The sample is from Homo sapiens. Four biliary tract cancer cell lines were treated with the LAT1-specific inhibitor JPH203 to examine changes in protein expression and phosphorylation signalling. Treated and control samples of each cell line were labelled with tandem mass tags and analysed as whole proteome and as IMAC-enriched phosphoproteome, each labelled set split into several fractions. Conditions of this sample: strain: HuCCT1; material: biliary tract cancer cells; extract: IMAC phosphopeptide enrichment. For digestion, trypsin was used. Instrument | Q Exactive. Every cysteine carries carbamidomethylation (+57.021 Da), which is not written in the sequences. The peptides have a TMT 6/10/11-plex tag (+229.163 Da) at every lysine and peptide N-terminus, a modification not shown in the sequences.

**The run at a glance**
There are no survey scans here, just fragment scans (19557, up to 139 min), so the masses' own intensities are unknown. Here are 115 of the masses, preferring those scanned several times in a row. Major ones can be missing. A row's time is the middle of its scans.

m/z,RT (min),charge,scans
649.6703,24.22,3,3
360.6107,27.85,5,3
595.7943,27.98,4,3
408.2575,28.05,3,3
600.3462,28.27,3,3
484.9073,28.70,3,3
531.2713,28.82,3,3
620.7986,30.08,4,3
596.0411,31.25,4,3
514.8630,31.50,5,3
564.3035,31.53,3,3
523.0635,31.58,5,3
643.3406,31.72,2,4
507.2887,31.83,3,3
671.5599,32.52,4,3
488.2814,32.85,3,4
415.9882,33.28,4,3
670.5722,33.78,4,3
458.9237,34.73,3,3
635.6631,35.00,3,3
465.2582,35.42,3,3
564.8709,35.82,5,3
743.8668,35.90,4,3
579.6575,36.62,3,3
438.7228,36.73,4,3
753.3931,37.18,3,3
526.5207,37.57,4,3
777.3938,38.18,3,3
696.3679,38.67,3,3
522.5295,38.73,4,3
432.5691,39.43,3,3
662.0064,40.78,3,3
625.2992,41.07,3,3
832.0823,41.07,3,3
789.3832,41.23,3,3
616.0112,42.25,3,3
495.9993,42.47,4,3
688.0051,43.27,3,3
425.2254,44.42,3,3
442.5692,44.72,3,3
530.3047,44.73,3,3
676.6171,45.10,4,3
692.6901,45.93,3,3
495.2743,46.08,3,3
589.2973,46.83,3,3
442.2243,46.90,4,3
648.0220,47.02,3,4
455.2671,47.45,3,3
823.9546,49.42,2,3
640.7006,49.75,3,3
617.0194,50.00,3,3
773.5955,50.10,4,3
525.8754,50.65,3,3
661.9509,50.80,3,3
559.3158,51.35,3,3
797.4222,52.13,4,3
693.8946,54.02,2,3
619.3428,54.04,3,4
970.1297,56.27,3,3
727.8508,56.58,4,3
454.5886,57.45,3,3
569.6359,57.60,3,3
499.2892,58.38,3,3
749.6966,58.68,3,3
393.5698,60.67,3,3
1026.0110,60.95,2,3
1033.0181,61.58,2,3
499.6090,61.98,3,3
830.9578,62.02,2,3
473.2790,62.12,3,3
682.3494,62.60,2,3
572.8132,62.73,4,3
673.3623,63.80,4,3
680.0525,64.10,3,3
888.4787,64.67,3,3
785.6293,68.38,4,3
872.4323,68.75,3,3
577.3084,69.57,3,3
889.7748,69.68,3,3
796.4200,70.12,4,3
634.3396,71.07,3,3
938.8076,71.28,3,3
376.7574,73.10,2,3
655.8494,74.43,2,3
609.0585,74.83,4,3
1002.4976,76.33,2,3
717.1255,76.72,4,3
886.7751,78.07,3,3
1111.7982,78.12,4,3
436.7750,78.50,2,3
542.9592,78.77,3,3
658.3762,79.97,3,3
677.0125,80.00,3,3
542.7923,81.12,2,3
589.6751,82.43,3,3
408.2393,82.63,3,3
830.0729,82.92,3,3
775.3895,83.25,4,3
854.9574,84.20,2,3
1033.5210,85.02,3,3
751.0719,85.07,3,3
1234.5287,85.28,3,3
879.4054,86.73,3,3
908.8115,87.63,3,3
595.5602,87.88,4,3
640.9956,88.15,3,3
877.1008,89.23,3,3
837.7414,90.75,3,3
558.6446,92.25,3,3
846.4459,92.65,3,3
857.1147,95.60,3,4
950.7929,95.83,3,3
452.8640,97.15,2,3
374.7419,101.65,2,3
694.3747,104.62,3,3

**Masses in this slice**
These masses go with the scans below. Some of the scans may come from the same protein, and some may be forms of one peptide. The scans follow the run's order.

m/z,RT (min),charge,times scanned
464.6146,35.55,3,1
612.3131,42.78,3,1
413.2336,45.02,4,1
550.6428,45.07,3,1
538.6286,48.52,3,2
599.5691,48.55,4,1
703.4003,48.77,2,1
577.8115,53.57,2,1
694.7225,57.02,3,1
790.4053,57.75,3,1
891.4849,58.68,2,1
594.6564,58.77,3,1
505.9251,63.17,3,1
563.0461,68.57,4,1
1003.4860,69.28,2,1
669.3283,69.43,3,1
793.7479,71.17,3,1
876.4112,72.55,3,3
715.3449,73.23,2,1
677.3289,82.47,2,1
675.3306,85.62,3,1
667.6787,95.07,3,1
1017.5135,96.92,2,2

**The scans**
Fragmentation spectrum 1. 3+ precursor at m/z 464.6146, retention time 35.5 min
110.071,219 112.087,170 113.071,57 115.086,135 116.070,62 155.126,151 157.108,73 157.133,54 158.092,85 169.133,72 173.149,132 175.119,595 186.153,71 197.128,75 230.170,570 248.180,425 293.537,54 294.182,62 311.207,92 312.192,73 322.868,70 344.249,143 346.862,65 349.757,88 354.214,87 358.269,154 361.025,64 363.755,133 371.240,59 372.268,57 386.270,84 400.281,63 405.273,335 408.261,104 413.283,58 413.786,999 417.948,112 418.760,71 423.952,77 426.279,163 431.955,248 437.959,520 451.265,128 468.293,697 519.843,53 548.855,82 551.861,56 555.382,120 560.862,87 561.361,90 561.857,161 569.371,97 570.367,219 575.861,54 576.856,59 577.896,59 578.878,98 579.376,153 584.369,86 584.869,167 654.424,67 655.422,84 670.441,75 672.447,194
Call: RKT(+79.97)PPVR (near certain, 98%)
Source protein: Nuclear pore complex protein Nup214 (NUP214, P35658)
Annotated peaks: 112.087 [imm R-NH3]; 157.108 [y1-H2O+]; 158.092 [y1-NH3+]; 175.119 [y1+]; 230.170 [tag ion]; 294.182 [internal PPV]; 354.214 [y3-NH3+]; 363.755 [b2-NH3++]; 371.240 [y3+]; 372.268 [b2++]; 386.270 [b1+]; 413.786 [b3-H3PO4++]; 431.955 [precursor-H3PO4+++]; 451.265 [y4-NH3+]; 468.293 [y4+]

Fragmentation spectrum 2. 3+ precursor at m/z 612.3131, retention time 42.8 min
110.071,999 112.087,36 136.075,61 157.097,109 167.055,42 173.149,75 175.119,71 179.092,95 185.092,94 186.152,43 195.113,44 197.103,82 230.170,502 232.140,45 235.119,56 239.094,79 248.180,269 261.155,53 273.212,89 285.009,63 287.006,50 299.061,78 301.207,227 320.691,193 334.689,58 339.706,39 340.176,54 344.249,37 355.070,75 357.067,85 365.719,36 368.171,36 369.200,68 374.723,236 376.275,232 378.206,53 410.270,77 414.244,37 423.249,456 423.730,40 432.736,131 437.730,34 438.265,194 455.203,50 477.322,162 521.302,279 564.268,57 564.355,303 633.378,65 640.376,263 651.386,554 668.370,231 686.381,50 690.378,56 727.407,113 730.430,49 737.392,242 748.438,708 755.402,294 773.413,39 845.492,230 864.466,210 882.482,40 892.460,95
Call: AHT(+79.97)FSHPPSSTK (very likely, 90%) / AHTFS(+79.97)HPPSSTK (long shot, 10%)
Too few site-determining ions to place the modification firmly.
Source protein: TBC1 domain family member 4 (TBC1D4, O60343)
Annotated peaks for the first candidate: 110.071 [imm H]; 157.097 [internal PS-CO]; 185.092 [internal PS]; 195.113 [internal PP]; 230.170 [tag ion]; 235.119 [internal HP]; 261.155 [b3-H3PO4++]; 273.212 [a1+]; 301.207 [b1+]; 334.689 [b4-H3PO4++]; 365.719 [y5-H2O++]; 374.723 [y5++]; 376.275 [y1+]; 378.206 [b5-H3PO4++]; 410.270 [a2+]; 414.244 [y6-H2O++]; 423.249 [y6++]; 438.265 [b2+]; 477.322 [y2+]; 521.302 [b3-H3PO4+]; 564.355 [y3+]; 633.378 [y4-H2O+]; 651.386 [y4+]; 668.370 [b4-H3PO4+]; 730.430 [y5-H2O+]; 748.438 [y5+]; 755.402 [b5-H3PO4+]; 845.492 [y6+]; 892.460 [b6-H3PO4+]

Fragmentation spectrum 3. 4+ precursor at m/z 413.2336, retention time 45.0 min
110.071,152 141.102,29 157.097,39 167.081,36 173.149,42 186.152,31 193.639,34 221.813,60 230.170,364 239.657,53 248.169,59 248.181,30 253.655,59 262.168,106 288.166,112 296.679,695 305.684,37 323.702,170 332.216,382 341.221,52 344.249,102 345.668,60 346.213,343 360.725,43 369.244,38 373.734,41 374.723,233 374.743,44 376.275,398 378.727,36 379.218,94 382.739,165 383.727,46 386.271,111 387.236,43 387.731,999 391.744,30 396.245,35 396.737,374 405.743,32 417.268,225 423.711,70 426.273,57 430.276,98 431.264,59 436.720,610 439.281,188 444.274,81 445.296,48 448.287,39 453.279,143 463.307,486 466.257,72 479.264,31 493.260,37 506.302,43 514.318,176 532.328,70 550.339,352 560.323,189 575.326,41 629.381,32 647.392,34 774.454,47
Call: RHS(+79.97)VTLPSSK (near certain, 99%)
Source protein: mRNA decay activator protein ZFP36L1 (ZFP36L1, Q07352)
Annotated peaks: 110.071 [imm H]; 193.639 [b1++]; 230.170 [tag ion]; 253.655 [b2-NH3++]; 262.168 [b2++]; 296.679 [b3-H3PO4++]; 345.668 [b3++]; 346.213 [b4-H3PO4++]; 376.275 [y1+]; 386.271 [b1+]; 396.737 [b5-H3PO4++]; 431.264 [y6++]; 436.720 [b5-H2O++]; 445.296 [y2-H2O+]; 453.279 [b6-H3PO4++]; 463.307 [y2+]; 493.260 [b6-H2O++]; 506.302 [b2-NH3+]; 532.328 [y3-H2O+]; 550.339 [y3+]; 629.381 [y4-H2O+]; 647.392 [y4+]

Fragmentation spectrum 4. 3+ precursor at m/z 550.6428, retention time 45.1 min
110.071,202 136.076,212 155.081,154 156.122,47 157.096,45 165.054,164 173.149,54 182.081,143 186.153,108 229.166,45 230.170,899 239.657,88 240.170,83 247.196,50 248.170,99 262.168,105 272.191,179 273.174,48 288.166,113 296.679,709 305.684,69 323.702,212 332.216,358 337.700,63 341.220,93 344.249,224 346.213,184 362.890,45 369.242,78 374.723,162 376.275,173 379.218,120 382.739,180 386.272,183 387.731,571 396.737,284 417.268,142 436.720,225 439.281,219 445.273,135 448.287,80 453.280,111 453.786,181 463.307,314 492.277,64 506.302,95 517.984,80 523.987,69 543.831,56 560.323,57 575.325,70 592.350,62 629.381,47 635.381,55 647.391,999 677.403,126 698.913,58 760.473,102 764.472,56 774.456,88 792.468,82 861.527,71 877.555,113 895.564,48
Same neutral mass as scan 3, in a different charge state and at about the same time. Shared peaks include scan 3's b1+, b2++, y1+, y2+ and y4+.
Call: RHS(+79.97)VTLPSSK (near certain, 98%)
Source protein: mRNA decay activator protein ZFP36L1 (ZFP36L1, Q07352)
Annotated peaks: 110.071 [imm H]; 230.170 [tag ion]; 262.168 [b2++]; 296.679 [b3-H3PO4++]; 346.213 [b4-H3PO4++]; 376.275 [y1+]; 386.272 [b1+]; 396.737 [b5-H3PO4++]; 436.720 [b5-H2O++]; 453.280 [b6-H3PO4++]; 463.307 [y2+]; 506.302 [b2-NH3+]; 517.984 [precursor-H3PO4+++]; 592.350 [b3-H3PO4+]; 629.381 [y4-H2O+]; 647.391 [y4+]; 760.473 [y5+]; 792.468 [b5-H3PO4+]; 861.527 [y6+]

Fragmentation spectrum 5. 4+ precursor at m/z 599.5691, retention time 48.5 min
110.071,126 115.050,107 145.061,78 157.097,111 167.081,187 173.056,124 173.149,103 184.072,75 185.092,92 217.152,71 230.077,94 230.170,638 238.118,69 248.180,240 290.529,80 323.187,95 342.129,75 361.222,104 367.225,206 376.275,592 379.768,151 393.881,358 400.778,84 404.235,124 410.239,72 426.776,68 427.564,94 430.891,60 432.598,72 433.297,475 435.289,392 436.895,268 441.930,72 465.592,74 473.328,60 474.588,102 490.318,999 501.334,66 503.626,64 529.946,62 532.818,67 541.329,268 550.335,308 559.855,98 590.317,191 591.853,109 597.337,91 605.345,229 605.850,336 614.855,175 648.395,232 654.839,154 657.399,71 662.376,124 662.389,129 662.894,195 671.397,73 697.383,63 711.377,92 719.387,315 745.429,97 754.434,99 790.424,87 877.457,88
Call: KGRS(+79.97)PDELPSAGGDGGK (near certain, 99%)
Source protein: Protein diaphanous homolog 1 (DIAPH1, O60610)
Annotated peaks: 115.050 [internal GG]; 145.061 [internal GD-CO]; 157.097 [internal PS-CO]; 167.081 [internal PS-H2O]; 173.056 [internal GD]; 185.092 [internal PS]; 217.152 [y2++]; 230.077 [internal GGD]; 230.170 [tag ion]; 323.187 [b4+++]; 342.129 [internal PDE]; 376.275 [y1+]; 393.881 [b6+++]; 400.778 [b3++]; 433.297 [y2+]; 435.289 [b4-H3PO4++]; 436.895 [b7+++]; 474.588 [b8+++]; 490.318 [y3+]; 541.329 [b6-H3PO4++]; 590.317 [b6++]; 605.345 [y4+]; 605.850 [b7-H3PO4++]; 654.839 [b7++]; 662.389 [b8-H3PO4++]; 662.894 [b8-H3PO4++ M+1]; 711.377 [b8++]; 719.387 [y6+]; 754.434 [b10-H3PO4++]; 790.424 [y7+]; 877.457 [y8+]

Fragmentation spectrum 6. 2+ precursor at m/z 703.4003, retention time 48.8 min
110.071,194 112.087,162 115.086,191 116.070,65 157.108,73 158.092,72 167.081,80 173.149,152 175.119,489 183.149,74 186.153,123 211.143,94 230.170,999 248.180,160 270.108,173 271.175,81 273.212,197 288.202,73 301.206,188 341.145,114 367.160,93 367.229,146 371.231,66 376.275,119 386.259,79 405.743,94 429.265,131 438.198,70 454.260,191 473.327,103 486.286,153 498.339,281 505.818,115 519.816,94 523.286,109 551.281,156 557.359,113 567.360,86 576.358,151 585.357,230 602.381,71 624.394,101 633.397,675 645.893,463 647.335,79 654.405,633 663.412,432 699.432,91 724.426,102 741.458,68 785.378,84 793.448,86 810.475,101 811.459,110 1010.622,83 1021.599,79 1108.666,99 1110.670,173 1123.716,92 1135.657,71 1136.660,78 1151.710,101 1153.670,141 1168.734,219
Call: AQGVRS(+79.97)PLLR (near certain, 99%)
Source protein: TBC1 domain family member 4 (TBC1D4, O60343)
Annotated peaks: 112.087 [imm R-NH3]; 157.108 [y1-H2O+]; 158.092 [y1-NH3+]; 175.119 [y1+]; 230.170 [tag ion]; 271.175 [y2-NH3+]; 273.212 [a1+]; 288.202 [y2+]; 301.206 [b1+]; 371.231 [b5++]; 405.743 [b6-H3PO4++]; 429.265 [b2+]; 486.286 [b3+]; 498.339 [y4+]; 551.281 [b8-NH3++]; 557.359 [a4+]; 567.360 [y5-H3PO4+]; 585.357 [b4+]; 654.405 [precursor-H3PO4++]; 724.426 [b5-NH3+]; 741.458 [b5+]; 810.475 [b6-H3PO4+]

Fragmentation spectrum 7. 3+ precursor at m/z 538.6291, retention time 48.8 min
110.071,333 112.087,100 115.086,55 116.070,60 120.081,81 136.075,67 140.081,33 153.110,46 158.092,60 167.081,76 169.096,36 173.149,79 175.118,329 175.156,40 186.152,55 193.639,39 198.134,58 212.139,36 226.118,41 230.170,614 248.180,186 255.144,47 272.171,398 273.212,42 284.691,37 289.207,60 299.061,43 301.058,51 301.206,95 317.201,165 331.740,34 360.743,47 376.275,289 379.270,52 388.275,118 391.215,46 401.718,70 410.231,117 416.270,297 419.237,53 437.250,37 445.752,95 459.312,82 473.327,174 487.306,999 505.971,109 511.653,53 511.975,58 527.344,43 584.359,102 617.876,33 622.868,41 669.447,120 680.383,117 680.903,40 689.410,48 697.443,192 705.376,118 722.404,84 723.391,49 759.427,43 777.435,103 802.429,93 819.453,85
Call: SVAPLPPQRS(+79.97)PR (near certain, 99%)
Source protein: Rhotekin (RTKN, Q9BST9)
Annotated peaks: 112.087 [imm R-NH3]; 158.092 [y1-NH3+]; 169.096 [internal AP]; 175.118 [y1+]; 226.118 [internal PQ]; 230.170 [tag ion]; 255.144 [y2-NH3+]; 272.171 [y2+]; 289.207 [a1+]; 317.201 [b1+]; 388.275 [a2+]; 410.231 [y7-H3PO4++]; 416.270 [b2+]; 459.312 [a3+]; 487.306 [b3+]; 505.971 [precursor-H3PO4+++]; 584.359 [b4+]; 622.868 [b10-H3PO4++]; 669.447 [a5+]; 689.410 [internal PLPPQR]; 697.443 [b5+]; 722.404 [y6-H3PO4+]; 819.453 [y7-H3PO4+]

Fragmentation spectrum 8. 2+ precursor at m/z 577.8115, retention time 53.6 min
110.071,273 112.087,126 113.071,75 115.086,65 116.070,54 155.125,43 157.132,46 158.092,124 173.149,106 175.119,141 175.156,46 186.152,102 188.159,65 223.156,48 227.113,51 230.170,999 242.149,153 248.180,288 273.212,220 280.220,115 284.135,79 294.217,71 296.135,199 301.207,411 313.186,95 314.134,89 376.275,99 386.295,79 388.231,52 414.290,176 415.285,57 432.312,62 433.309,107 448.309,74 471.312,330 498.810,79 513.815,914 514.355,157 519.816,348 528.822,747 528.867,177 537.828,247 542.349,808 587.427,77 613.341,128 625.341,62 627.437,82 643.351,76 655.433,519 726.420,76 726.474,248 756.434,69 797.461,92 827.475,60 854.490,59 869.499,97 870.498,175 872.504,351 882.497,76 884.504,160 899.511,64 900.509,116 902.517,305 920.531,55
Call: AIGALASS(+79.97)R (likely, 75%) / AIGALAS(+79.97)SR (long shot, 25%)
Too few site-determining ions to place the modification firmly.
Source protein: Leucine zipper protein 1 (LUZP1, Q86V48)
Annotated peaks for the first candidate: 112.087 [imm R-NH3]; 158.092 [y1-NH3+]; 175.119 [y1+]; 230.170 [tag ion]; 242.149 [internal IGA]; 273.212 [a1+]; 301.207 [b1+]; 313.186 [internal GALA]; 386.295 [a2+]; 414.290 [b2+]; 471.312 [b3+]; 514.355 [a4+]; 528.822 [precursor-H3PO4++]; 542.349 [b4+]; 627.437 [a5+]; 643.351 [y7-H3PO4+]; 655.433 [b5+]; 726.474 [b6+]; 756.434 [y8-H3PO4+]

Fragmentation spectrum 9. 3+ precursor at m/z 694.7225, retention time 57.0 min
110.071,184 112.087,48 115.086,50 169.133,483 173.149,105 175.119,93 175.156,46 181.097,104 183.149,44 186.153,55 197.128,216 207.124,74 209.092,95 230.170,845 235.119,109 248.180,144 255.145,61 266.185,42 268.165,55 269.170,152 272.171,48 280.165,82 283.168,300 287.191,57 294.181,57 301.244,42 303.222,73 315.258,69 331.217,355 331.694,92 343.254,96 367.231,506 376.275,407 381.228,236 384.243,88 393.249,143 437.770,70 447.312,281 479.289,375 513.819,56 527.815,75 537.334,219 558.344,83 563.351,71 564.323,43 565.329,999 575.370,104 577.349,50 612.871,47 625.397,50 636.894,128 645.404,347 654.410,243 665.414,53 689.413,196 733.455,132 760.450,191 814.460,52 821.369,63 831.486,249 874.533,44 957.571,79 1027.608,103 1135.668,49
Call: TPHPVLT(+79.97)PVAANQAK (near certain, 99%)
Source protein: Nuclear pore complex protein Nup214 (NUP214, P35658)
Annotated peaks: 110.071 [imm H]; 169.133 [internal PV-CO]; 197.128 [internal PV]; 207.124 [internal PH-CO]; 230.170 [tag ion]; 235.119 [internal PH]; 268.165 [internal PVA]; 283.168 [b3++]; 303.222 [a1+]; 331.217 [b1+]; 331.694 [b4++]; 376.275 [y1+]; 381.228 [b5++]; 437.770 [b6++]; 447.312 [y2+]; 479.289 [b7-H3PO4++]; 527.815 [b8-H3PO4++]; 537.334 [a3+]; 558.344 [y3-NH3+]; 565.329 [b3+]; 575.370 [y3+]; 577.349 [b9-H3PO4++]; 612.871 [b10-H3PO4++]; 689.413 [y4+]; 760.450 [y5+]; 814.460 [y6-NH3+]; 831.486 [y6+]; 874.533 [b6+]; 957.571 [b7-H3PO4+]; 1027.608 [y8+]

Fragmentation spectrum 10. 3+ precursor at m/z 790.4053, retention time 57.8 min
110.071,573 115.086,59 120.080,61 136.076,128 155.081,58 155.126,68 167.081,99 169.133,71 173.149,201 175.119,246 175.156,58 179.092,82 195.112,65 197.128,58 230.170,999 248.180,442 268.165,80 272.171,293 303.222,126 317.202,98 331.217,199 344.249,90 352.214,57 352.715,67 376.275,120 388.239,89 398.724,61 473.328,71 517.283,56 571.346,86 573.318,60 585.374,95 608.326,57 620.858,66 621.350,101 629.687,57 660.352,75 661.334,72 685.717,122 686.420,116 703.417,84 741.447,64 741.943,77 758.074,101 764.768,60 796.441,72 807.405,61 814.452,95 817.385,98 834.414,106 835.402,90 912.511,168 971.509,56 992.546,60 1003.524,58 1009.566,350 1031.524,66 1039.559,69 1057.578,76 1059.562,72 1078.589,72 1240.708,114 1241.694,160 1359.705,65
Call: SAQGSSSPVPSMVQKS(+79.97)PR isolated at M+1 (toss-up, 50%) / SAQ(+0.98)GSSSPVPSMVQKS(+79.97)PR (long shot, 30%) / SAQGSSSPVPSMVQ(+0.98)KS(+79.97)PR (long shot, 10%) / SAQGSSSPVPS(+79.97)MVQKSPR isolated at M+1 (long shot, 5%)
Source protein: Nuclear pore complex protein Nup214 (NUP214, P35658)
Annotated peaks for the first candidate: 175.119 [y1+]; 230.170 [tag ion]; 272.171 [y2+]; 317.202 [b1+]; 388.239 [b2+]; 573.318 [b4+]; 620.858 [y9-H3PO4++]; 660.352 [b5+]; 661.334 [y9-NH3++]; 817.385 [b7-NH3+]; 834.414 [b7+]; 1240.708 [y9-H3PO4+]

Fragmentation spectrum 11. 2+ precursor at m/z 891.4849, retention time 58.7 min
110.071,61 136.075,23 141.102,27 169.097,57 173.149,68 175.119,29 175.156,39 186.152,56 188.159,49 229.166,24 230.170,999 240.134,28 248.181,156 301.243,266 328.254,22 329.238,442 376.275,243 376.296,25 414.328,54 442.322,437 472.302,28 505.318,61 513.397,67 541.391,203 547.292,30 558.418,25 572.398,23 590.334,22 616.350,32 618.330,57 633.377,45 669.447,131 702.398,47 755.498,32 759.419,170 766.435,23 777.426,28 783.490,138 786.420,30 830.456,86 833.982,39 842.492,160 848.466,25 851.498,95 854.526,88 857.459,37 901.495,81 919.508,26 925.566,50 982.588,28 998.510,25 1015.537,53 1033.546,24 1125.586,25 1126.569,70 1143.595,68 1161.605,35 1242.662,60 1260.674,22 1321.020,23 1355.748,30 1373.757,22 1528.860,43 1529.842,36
Call: VLVQNAAGS(+79.97)QEK (near certain, 99%)
Source protein: Talin-1 (TLN1, Q9Y490)
Annotated peaks: 230.170 [tag ion]; 301.243 [a1+]; 329.238 [b1+]; 376.275 [y1+]; 414.328 [a2+]; 442.322 [b2+]; 505.318 [y2+]; 513.397 [a3+]; 541.391 [b3+]; 616.350 [y3-NH3+]; 633.377 [y3+]; 669.447 [b4+]; 702.398 [y4-H3PO4+]; 755.498 [a5+]; 759.419 [y5-H3PO4+]; 783.490 [b5+]; 830.456 [y6-H3PO4+]; 842.492 [precursor-H3PO4++]; 854.526 [b6+]; 901.495 [y7-H3PO4+]; 925.566 [b7+]; 982.588 [b8+]; 1015.537 [y8-H3PO4+]; 1143.595 [y9-H3PO4+]; 1242.662 [y10-H3PO4+]; 1355.748 [y11-H3PO4+]

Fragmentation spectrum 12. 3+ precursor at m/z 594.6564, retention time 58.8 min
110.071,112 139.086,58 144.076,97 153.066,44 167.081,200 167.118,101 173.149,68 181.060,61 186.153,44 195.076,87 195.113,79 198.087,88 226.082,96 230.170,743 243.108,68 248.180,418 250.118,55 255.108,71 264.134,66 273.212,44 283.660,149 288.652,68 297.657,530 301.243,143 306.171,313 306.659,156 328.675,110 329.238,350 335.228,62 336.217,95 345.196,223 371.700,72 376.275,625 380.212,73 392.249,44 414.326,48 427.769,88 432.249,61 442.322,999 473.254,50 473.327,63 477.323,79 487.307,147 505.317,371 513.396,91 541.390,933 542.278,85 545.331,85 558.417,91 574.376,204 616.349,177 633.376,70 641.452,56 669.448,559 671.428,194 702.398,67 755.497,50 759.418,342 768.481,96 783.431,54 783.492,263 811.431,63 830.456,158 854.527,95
Same neutral mass as scan 11, at another charge and at about the same time. Recurring here: scan 11's b2+, b3+, b4+, b5+, b6+, y1+, y2+ and y3+.
Call: VLVQNAAGS(+79.97)QEK (near certain, 99%)
Source protein: Talin-1 (TLN1, Q9Y490)
Annotated peaks: 230.170 [tag ion]; 243.108 [internal QN]; 301.243 [a1+]; 329.238 [b1+]; 376.275 [y1+]; 380.212 [y5-H3PO4++]; 414.326 [a2+]; 442.322 [b2+]; 487.307 [y2-H2O+]; 505.317 [y2+]; 513.396 [a3+]; 541.390 [b3+]; 616.349 [y3-NH3+]; 633.376 [y3+]; 641.452 [a4+]; 669.448 [b4+]; 702.398 [y4-H3PO4+]; 755.497 [a5+]; 759.418 [y5-H3PO4+]; 783.492 [b5+]; 830.456 [y6-H3PO4+]; 854.527 [b6+]

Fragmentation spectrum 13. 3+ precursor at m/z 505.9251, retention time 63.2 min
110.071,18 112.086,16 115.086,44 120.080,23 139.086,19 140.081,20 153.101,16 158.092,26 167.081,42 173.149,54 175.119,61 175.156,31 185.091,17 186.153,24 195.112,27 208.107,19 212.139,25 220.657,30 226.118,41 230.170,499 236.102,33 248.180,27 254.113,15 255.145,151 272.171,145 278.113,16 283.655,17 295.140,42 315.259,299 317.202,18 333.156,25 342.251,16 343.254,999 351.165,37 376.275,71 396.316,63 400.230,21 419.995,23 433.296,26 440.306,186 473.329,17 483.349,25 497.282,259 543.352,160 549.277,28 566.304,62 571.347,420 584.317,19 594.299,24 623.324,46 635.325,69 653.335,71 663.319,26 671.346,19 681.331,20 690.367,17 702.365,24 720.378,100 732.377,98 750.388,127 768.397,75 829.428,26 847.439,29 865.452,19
Call: IPMPPSS(+79.97)PQPR (very likely, 85%) / IPMPPS(+79.97)SPQPR (long shot, 10%)
Too few site-determining ions to place the modification firmly.
Source protein: RelA-associated inhibitor (PPP1R13L, Q8WUF5)
Annotated peaks for the first candidate: 112.086 [imm R-NH3]; 158.092 [y1-NH3+]; 167.081 [internal PS-H2O]; 175.119 [y1+]; 185.091 [internal PS]; 195.112 [internal PP]; 226.118 [internal PQ]; 230.170 [tag ion]; 255.145 [y2-NH3+]; 272.171 [y2+]; 283.655 [y5-H3PO4++]; 315.259 [a1+]; 343.254 [b1+]; 400.230 [y3+]; 440.306 [b2+]; 497.282 [y4+]; 543.352 [a3+]; 566.304 [y5-H3PO4+]; 571.347 [b3+]; 653.335 [y6-H3PO4+]; 750.388 [y7-H3PO4+]; 847.439 [y8-H3PO4+]

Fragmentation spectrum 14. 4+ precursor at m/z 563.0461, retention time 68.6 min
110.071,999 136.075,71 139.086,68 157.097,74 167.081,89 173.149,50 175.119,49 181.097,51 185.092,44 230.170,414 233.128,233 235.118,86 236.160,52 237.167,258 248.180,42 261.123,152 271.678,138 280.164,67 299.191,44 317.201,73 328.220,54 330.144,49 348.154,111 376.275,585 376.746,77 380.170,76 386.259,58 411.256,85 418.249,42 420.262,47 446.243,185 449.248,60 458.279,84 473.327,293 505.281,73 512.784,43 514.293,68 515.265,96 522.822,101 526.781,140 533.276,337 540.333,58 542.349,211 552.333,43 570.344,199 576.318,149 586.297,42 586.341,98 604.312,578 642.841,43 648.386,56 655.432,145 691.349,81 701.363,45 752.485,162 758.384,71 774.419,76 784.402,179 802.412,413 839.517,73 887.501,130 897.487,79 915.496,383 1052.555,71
Call: SESAPTLHPYSPLS(+79.97)PK (near certain, 99%)
Source protein: RelA-associated inhibitor (PPP1R13L, Q8WUF5)
Annotated peaks: 110.071 [imm H]; 136.075 [imm Y]; 157.097 [internal SP-CO]; 167.081 [internal SP-H2O]; 185.092 [internal SP]; 230.170 [tag ion]; 233.128 [internal PY-CO]; 235.118 [internal HP]; 237.167 [y2++]; 261.123 [internal PY]; 271.678 [y3-H3PO4++]; 317.201 [b1+]; 328.220 [y4-H3PO4++]; 330.144 [internal PYS-H2O]; 348.154 [internal PYS]; 376.275 [y1+]; 376.746 [y5-H3PO4++]; 418.249 [a2+]; 420.262 [y6-H3PO4++]; 446.243 [b2+]; 449.248 [internal PTLH]; 473.327 [y2+]; 505.281 [a3+]; 515.265 [b3-H2O+]; 526.781 [b8++]; 533.276 [b3+]; 542.349 [y3-H3PO4+]; 576.318 [a4+]; 586.297 [b4-H2O+]; 604.312 [b4+]; 655.432 [y4-H3PO4+]; 691.349 [b11-H2O++]; 701.363 [b5+]; 752.485 [y5-H3PO4+]; 774.419 [a6+]; 784.402 [b6-H2O+]; 802.412 [b6+]; 839.517 [y6-H3PO4+]; 887.501 [a7+]; 897.487 [b7-H2O+]; 915.496 [b7+]; 1052.555 [b8+]

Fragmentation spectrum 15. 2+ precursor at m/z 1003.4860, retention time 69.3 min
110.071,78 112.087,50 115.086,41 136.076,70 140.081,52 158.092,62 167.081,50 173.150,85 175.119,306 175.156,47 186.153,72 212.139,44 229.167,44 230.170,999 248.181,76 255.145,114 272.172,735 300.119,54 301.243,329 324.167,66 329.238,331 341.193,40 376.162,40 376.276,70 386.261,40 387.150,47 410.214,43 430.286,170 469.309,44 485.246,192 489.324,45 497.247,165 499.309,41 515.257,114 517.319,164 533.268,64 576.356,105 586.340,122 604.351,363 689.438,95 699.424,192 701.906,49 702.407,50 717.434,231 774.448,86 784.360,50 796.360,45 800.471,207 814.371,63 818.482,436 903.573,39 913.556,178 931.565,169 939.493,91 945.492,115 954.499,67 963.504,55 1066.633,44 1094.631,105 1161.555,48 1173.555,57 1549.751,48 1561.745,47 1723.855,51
Call: VTSSITIYPSDSSS(+79.97)PR (very likely, 85%) / VTSSITIYPS(+79.97)DSSSPR (long shot, 10%)
Too few site-determining ions to place the modification firmly.
Source protein: Leucine zipper protein 1 (LUZP1, Q86V48)
Annotated peaks for the first candidate: 112.087 [imm R-NH3]; 136.076 [imm Y]; 158.092 [y1-NH3+]; 175.119 [y1+]; 230.170 [tag ion]; 255.145 [y2-NH3+]; 272.172 [y2+]; 300.119 [internal PSD]; 301.243 [a1+]; 329.238 [b1+]; 341.193 [y3-H3PO4+]; 387.150 [internal PSDS]; 430.286 [b2+]; 489.324 [a3+]; 499.309 [b3-H2O+]; 515.257 [y5-H3PO4+]; 517.319 [b3+]; 576.356 [a4+]; 586.340 [b4-H2O+]; 604.351 [b4+]; 689.438 [a5+]; 699.424 [b5-H2O+]; 717.434 [b5+]; 800.471 [b6-H2O+]; 814.371 [y8-H3PO4+]; 818.482 [b6+]; 903.573 [a7+]; 913.556 [b7-H2O+]; 931.565 [b7+]; 954.499 [precursor-H3PO4++]; 1066.633 [a8+]; 1094.631 [b8+]

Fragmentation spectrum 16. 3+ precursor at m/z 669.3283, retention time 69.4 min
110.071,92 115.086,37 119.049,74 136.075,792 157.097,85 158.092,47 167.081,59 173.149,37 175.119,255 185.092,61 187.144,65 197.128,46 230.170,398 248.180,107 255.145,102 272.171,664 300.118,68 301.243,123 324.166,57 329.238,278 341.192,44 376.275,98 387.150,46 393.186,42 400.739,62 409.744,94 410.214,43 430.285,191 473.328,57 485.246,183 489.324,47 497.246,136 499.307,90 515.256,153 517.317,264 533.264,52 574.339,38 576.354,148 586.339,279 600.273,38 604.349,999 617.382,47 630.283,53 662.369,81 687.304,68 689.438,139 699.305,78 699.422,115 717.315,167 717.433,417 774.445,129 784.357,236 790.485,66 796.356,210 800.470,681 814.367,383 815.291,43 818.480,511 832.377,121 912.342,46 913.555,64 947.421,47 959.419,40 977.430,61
Same neutral mass as scan 15, in a different charge state and at about the same time. Recurring here: scan 15's b1+, b2+, b3+, b4+, b5+, b6+, y1+ and y2+.
Call: VTSSITIYPSDSSS(+79.97)PR (very likely, 90%)
Source protein: Leucine zipper protein 1 (LUZP1, Q86V48)
Annotated peaks: 136.075 [imm Y]; 157.097 [internal PS-CO]; 158.092 [y1-NH3+]; 167.081 [internal PS-H2O]; 175.119 [y1+]; 185.092 [internal PS]; 230.170 [tag ion]; 255.145 [y2-NH3+]; 272.171 [y2+]; 300.118 [internal PSD]; 301.243 [a1+]; 329.238 [b1+]; 341.192 [y3-H3PO4+]; 387.150 [internal PSDS]; 430.285 [b2+]; 489.324 [a3+]; 499.307 [b3-H2O+]; 515.256 [y5-H3PO4+]; 517.317 [b3+]; 576.354 [a4+]; 586.339 [b4-H2O+]; 604.349 [b4+]; 630.283 [y6-H3PO4+]; 689.438 [a5+]; 699.422 [b5-H2O+]; 717.315 [y7-H3PO4+]; 717.433 [b5+]; 790.485 [a6+]; 800.470 [b6-H2O+]; 814.367 [y8-H3PO4+]; 815.291 [y7+]; 818.480 [b6+]; 912.342 [y8+]; 913.555 [b7-H2O+]; 977.430 [y9-H3PO4+]

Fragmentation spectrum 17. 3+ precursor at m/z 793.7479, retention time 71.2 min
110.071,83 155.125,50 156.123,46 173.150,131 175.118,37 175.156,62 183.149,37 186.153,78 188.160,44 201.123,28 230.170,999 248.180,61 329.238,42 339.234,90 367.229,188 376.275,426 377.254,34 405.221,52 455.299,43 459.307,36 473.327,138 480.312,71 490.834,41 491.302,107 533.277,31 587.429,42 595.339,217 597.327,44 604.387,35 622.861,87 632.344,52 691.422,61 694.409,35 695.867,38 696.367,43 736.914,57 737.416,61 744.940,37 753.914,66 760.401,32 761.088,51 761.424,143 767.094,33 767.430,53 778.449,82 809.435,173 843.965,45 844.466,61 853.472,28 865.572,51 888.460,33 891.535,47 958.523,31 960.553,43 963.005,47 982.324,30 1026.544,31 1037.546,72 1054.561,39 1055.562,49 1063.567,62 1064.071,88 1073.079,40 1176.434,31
Call: HLDVDLDRQS(+79.97)LSSIDK (near certain, 99%)
Source protein: Brefeldin A-inhibited guanine nucleotide-exchange protein 2 (ARFGEF2, Q9Y6D5)
Annotated peaks: 110.071 [imm H]; 201.123 [internal LS]; 230.170 [tag ion]; 339.234 [a1+]; 367.229 [b1+]; 376.275 [y1+]; 405.221 [b5++]; 480.312 [b2+]; 491.302 [y2+]; 595.339 [b3+]; 597.327 [b8++]; 604.387 [y3+]; 622.861 [y9-H3PO4++]; 691.422 [y4+]; 694.409 [b4+]; 695.867 [b10-H3PO4++]; 696.367 [b10-H3PO4++ M+1]; 736.914 [y11-H3PO4++]; 737.416 [y11-H3PO4++ M+1]; 761.088 [precursor-H3PO4+++]; 761.424 [y5-NH3+]; 778.449 [y5+]; 809.435 [b5+]; 843.965 [y13-H3PO4++]; 844.466 [y13-H3PO4++ M+1]; 891.535 [y6+]; 960.553 [y7-H3PO4+]; 1037.546 [b7+]

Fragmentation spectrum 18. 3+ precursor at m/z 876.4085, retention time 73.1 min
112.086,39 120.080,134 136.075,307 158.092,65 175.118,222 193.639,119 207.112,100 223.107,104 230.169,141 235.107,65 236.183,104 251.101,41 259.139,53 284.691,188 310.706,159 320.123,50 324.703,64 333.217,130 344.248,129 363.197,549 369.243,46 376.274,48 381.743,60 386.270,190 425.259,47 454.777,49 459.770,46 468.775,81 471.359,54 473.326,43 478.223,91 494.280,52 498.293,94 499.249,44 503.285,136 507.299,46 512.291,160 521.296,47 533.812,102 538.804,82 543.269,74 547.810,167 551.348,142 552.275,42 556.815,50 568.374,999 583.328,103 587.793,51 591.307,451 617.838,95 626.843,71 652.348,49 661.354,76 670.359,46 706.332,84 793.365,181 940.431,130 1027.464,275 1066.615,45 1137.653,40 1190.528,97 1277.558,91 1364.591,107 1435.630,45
Call: unknown

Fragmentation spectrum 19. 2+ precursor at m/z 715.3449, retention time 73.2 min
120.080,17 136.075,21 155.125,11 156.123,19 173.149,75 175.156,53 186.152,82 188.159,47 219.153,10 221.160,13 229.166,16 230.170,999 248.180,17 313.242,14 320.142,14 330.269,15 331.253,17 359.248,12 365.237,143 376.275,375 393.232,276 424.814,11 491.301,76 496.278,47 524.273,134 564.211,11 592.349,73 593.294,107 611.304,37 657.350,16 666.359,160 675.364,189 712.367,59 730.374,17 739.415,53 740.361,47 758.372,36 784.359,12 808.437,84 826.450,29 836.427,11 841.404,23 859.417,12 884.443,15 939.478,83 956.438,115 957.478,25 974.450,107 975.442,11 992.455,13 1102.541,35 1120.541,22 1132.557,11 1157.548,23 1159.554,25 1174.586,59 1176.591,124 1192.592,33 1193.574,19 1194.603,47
Call: YMS(+79.97)FTDK (near certain, 98%)
Source protein: Serine/threonine-protein kinase PAK 1 (PAK1, Q13153)
Annotated peaks: 120.080 [imm F]; 136.075 [imm Y]; 230.170 [tag ion]; 359.248 [y1-NH3+]; 365.237 [a1+]; 376.275 [y1+]; 393.232 [b1+]; 491.301 [y2+]; 496.278 [a2+]; 524.273 [b2+]; 592.349 [y3+]; 593.294 [b3-H3PO4+]; 666.359 [precursor-H3PO4++]; 739.415 [y4+]; 740.361 [b4-H3PO4+]; 808.437 [y5-H3PO4+]; 841.404 [b5-H3PO4+]; 939.478 [y6-H3PO4+]; 956.438 [b6-H3PO4+]

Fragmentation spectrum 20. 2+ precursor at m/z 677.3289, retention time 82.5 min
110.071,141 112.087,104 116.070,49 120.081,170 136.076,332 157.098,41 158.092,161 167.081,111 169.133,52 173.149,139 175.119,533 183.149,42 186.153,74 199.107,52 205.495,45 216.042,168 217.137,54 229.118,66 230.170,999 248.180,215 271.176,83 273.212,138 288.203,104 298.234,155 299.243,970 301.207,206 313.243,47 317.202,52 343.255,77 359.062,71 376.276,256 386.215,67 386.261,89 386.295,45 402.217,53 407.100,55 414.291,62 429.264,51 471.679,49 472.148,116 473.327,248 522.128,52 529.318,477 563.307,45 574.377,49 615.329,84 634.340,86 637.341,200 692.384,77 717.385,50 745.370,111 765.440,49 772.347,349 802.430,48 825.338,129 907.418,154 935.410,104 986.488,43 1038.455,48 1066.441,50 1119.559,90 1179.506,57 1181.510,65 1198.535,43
Call: ALDY(+79.97)YMLR (likely, 75%) / ALDYY(+79.97)MLR (long shot, 20%)
Too few site-determining ions to place the modification firmly.
Source protein: Talin-1 (TLN1, Q9Y490)
Annotated peaks for the first candidate: 112.087 [imm R-NH3]; 136.076 [imm Y]; 158.092 [y1-NH3+]; 175.119 [y1+]; 216.042 [imm Y(ph)]; 230.170 [tag ion]; 271.176 [y2-NH3+]; 273.212 [a1+]; 288.203 [y2+]; 301.207 [b1+]; 386.295 [a2+]; 402.217 [y3-NH3+]; 414.291 [b2+]; 472.148 [internal LDY(+79.97)]; 522.128 [internal DY(+79.97)Y]; 529.318 [b3+]; 772.347 [b4+]; 825.338 [y5+]; 907.418 [a5+]; 935.410 [b5+]; 1038.455 [a6+]; 1066.441 [b6+]

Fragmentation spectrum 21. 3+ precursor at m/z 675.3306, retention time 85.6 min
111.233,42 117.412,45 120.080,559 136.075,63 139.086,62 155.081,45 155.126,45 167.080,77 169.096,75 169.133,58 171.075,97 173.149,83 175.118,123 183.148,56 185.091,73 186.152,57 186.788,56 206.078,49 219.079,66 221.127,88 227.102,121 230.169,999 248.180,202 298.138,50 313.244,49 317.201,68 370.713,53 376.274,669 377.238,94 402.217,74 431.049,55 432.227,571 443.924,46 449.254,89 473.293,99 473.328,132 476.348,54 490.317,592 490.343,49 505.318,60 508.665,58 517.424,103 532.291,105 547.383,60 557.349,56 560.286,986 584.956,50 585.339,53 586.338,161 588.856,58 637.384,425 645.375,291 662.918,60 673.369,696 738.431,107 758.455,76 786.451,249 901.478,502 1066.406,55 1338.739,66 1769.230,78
Call: SDQLLDMS(+79.97)STFNK (toss-up, 60%) / SDQLLDMSS(+79.97)TFNK (toss-up, 40%)
Too few site-determining ions to place the modification firmly.
Source protein: Vesicle-associated membrane protein 5 (VAMP5, O95183)
Annotated peaks for the first candidate: 120.080 [imm F]; 230.169 [tag ion]; 317.201 [b1+]; 376.274 [y1+]; 432.227 [b2+]; 473.293 [y2-NH3+]; 490.317 [y2+]; 532.291 [a3+]; 560.286 [b3+]; 637.384 [y3+]; 645.375 [a4+]; 673.369 [b4+]; 738.431 [y4+]; 758.455 [a5+]; 786.451 [b5+]; 901.478 [b6+]

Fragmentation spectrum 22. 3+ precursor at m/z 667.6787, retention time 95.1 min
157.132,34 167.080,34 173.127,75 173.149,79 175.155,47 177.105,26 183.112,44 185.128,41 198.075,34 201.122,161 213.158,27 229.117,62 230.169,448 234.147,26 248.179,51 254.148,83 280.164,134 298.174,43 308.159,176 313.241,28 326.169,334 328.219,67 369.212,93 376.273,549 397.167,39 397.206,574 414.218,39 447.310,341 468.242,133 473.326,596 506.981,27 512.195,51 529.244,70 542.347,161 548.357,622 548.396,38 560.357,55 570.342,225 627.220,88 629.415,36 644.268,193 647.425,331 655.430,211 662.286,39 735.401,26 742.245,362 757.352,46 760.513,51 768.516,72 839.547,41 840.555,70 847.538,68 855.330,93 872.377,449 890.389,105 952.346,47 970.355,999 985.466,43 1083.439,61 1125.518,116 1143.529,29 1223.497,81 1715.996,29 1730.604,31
Call: S(+79.97)DDDLDIASLVTAK (near certain, 99%)
Source protein: Leucine zipper protein 1 (LUZP1, Q86V48)
Annotated peaks: 157.132 [internal IA-CO]; 173.127 [internal SL-CO]; 183.112 [internal SL-H2O]; 185.128 [internal IA]; 201.122 [internal SL]; 213.158 [internal LV]; 229.117 [internal DL]; 230.169 [tag ion]; 376.273 [y1+]; 397.167 [b1+]; 414.218 [b2-H3PO4+]; 447.310 [y2+]; 512.195 [b2+]; 529.244 [b3-H3PO4+]; 548.357 [y3+]; 627.220 [b3+]; 629.415 [y4-H2O+]; 644.268 [b4-H3PO4+]; 647.425 [y4+]; 742.245 [b4+]; 757.352 [b5-H3PO4+]; 760.513 [y5+]; 847.538 [y6+]; 855.330 [b5+]; 872.377 [b6-H3PO4+]; 952.346 [b6-H2O+]; 970.355 [b6+]; 985.466 [b7-H3PO4+]; 1083.439 [b7+]; 1143.529 [b9-H3PO4+]; 1223.497 [b9-H2O+]

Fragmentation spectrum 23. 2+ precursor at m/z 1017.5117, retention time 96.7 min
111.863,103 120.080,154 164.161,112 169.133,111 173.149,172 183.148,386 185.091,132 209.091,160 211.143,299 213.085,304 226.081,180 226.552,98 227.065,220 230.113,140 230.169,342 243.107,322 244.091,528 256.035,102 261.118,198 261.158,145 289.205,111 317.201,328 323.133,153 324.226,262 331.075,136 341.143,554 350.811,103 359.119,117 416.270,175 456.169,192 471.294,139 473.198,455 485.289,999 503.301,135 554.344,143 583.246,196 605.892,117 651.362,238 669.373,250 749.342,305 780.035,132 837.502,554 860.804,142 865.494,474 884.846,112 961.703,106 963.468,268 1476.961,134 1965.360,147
Call: SVSPS(+79.97)PVPLLFQPDQN (likely, 75%) / SVS(+79.97)PSPVPLLFQPDQN (long shot, 15%)
Too few site-determining ions to place the modification firmly.
Source protein: Isoform 2 of Kinesin-like protein KIF23 (KIF23, Q02241-2) (or a close relative)
Annotated peaks for the first candidate: 120.080 [imm F]; 183.148 [internal PL-CO]; 185.091 [internal SP]; 211.143 [internal PL]; 213.085 [internal PD]; 230.169 [tag ion]; 243.107 [y2-H2O+]; 244.091 [y2-NH3+]; 261.118 [y2+]; 261.158 [internal LF]; 289.205 [a1+]; 317.201 [b1+]; 324.226 [internal PLL]; 341.143 [internal QPD]; 359.119 [y3-NH3+]; 416.270 [b2+]; 456.169 [y4-NH3+]; 471.294 [internal PLLF]; 473.198 [y4+]; 485.289 [b3-H2O+]; 503.301 [b3+]; 583.246 [y5-H2O+]; 669.373 [b5-H3PO4+]; 749.342 [b5-H2O+]; 865.494 [b7-H3PO4+]; 963.468 [b7+]

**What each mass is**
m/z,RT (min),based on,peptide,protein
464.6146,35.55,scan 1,RKT(+79.97)PPVR,NUP214
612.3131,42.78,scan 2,AHT(+79.97)FSHPPSSTK (site uncertain),TBC1D4
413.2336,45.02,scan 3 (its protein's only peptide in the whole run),RHS(+79.97)VTLPSSK,ZFP36L1 (rests on one peptide)
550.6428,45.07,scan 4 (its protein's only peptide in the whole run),RHS(+79.97)VTLPSSK,ZFP36L1 (rests on one peptide)
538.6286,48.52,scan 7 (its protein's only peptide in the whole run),SVAPLPPQRS(+79.97)PR,RTKN (rests on one peptide)
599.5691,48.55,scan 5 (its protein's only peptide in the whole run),KGRS(+79.97)PDELPSAGGDGGK,DIAPH1 (rests on one peptide)
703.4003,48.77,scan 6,AQGVRS(+79.97)PLLR,TBC1D4
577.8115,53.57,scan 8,AIGALASS(+79.97)R (site uncertain),LUZP1
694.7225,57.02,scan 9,TPHPVLT(+79.97)PVAANQAK,NUP214
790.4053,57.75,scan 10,SAQGSSSPVPSMVQKS(+79.97)PR isolated at M+1 (modification uncertain),NUP214
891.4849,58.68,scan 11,VLVQNAAGS(+79.97)QEK,TLN1
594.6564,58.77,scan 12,VLVQNAAGS(+79.97)QEK,TLN1
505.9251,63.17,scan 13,IPMPPSS(+79.97)PQPR (site uncertain),PPP1R13L
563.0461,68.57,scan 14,SESAPTLHPYSPLS(+79.97)PK,PPP1R13L
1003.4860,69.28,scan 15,VTSSITIYPSDSSS(+79.97)PR (site uncertain),LUZP1
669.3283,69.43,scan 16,VTSSITIYPSDSSS(+79.97)PR,LUZP1
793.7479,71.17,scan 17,HLDVDLDRQS(+79.97)LSSIDK,ARFGEF2
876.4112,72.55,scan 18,not assigned,-
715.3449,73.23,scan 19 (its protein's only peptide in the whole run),YMS(+79.97)FTDK,PAK1 (rests on one peptide)
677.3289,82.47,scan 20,ALDY(+79.97)YMLR (site uncertain),TLN1
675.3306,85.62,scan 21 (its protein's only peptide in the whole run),SDQLLDMS(+79.97)STFNK (site uncertain),VAMP5 (rests on one peptide)
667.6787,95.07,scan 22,S(+79.97)DDDLDIASLVTAK,LUZP1
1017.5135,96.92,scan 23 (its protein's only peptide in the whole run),SVSPS(+79.97)PVPLLFQPDQN (site uncertain),KIF23 (or a close relative) (rests on one peptide)

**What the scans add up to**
- Scans 1, 9 and 10: 3 peptides of Nuclear pore complex protein Nup214 (NUP214, P35658). These scans cover residues 651-668, 954-960 and 1150-1164 of its 2090 residues.
- Scans 2 and 6: 2 peptides of TBC1 domain family member 4 (TBC1D4, O60343). These scans cover residues 640-651 and 661-670 of its 1298 residues.
- Scans 8, 15, 16 and 22: 3 peptides of Leucine zipper protein 1 (LUZP1, Q86V48). These scans cover residues 563-571, 659-672 and 792-807 of its 1076 residues.
- Scans 11, 12 and 20: 2 peptides of Talin-1 (TLN1, Q9Y490). These scans cover residues 67-74 and 2032-2043 of its 2541 residues.
- Scans 13 and 14: 2 peptides of RelA-associated inhibitor (PPP1R13L, Q8WUF5). These scans cover residues 100-115 and 352-362 of its 828 residues.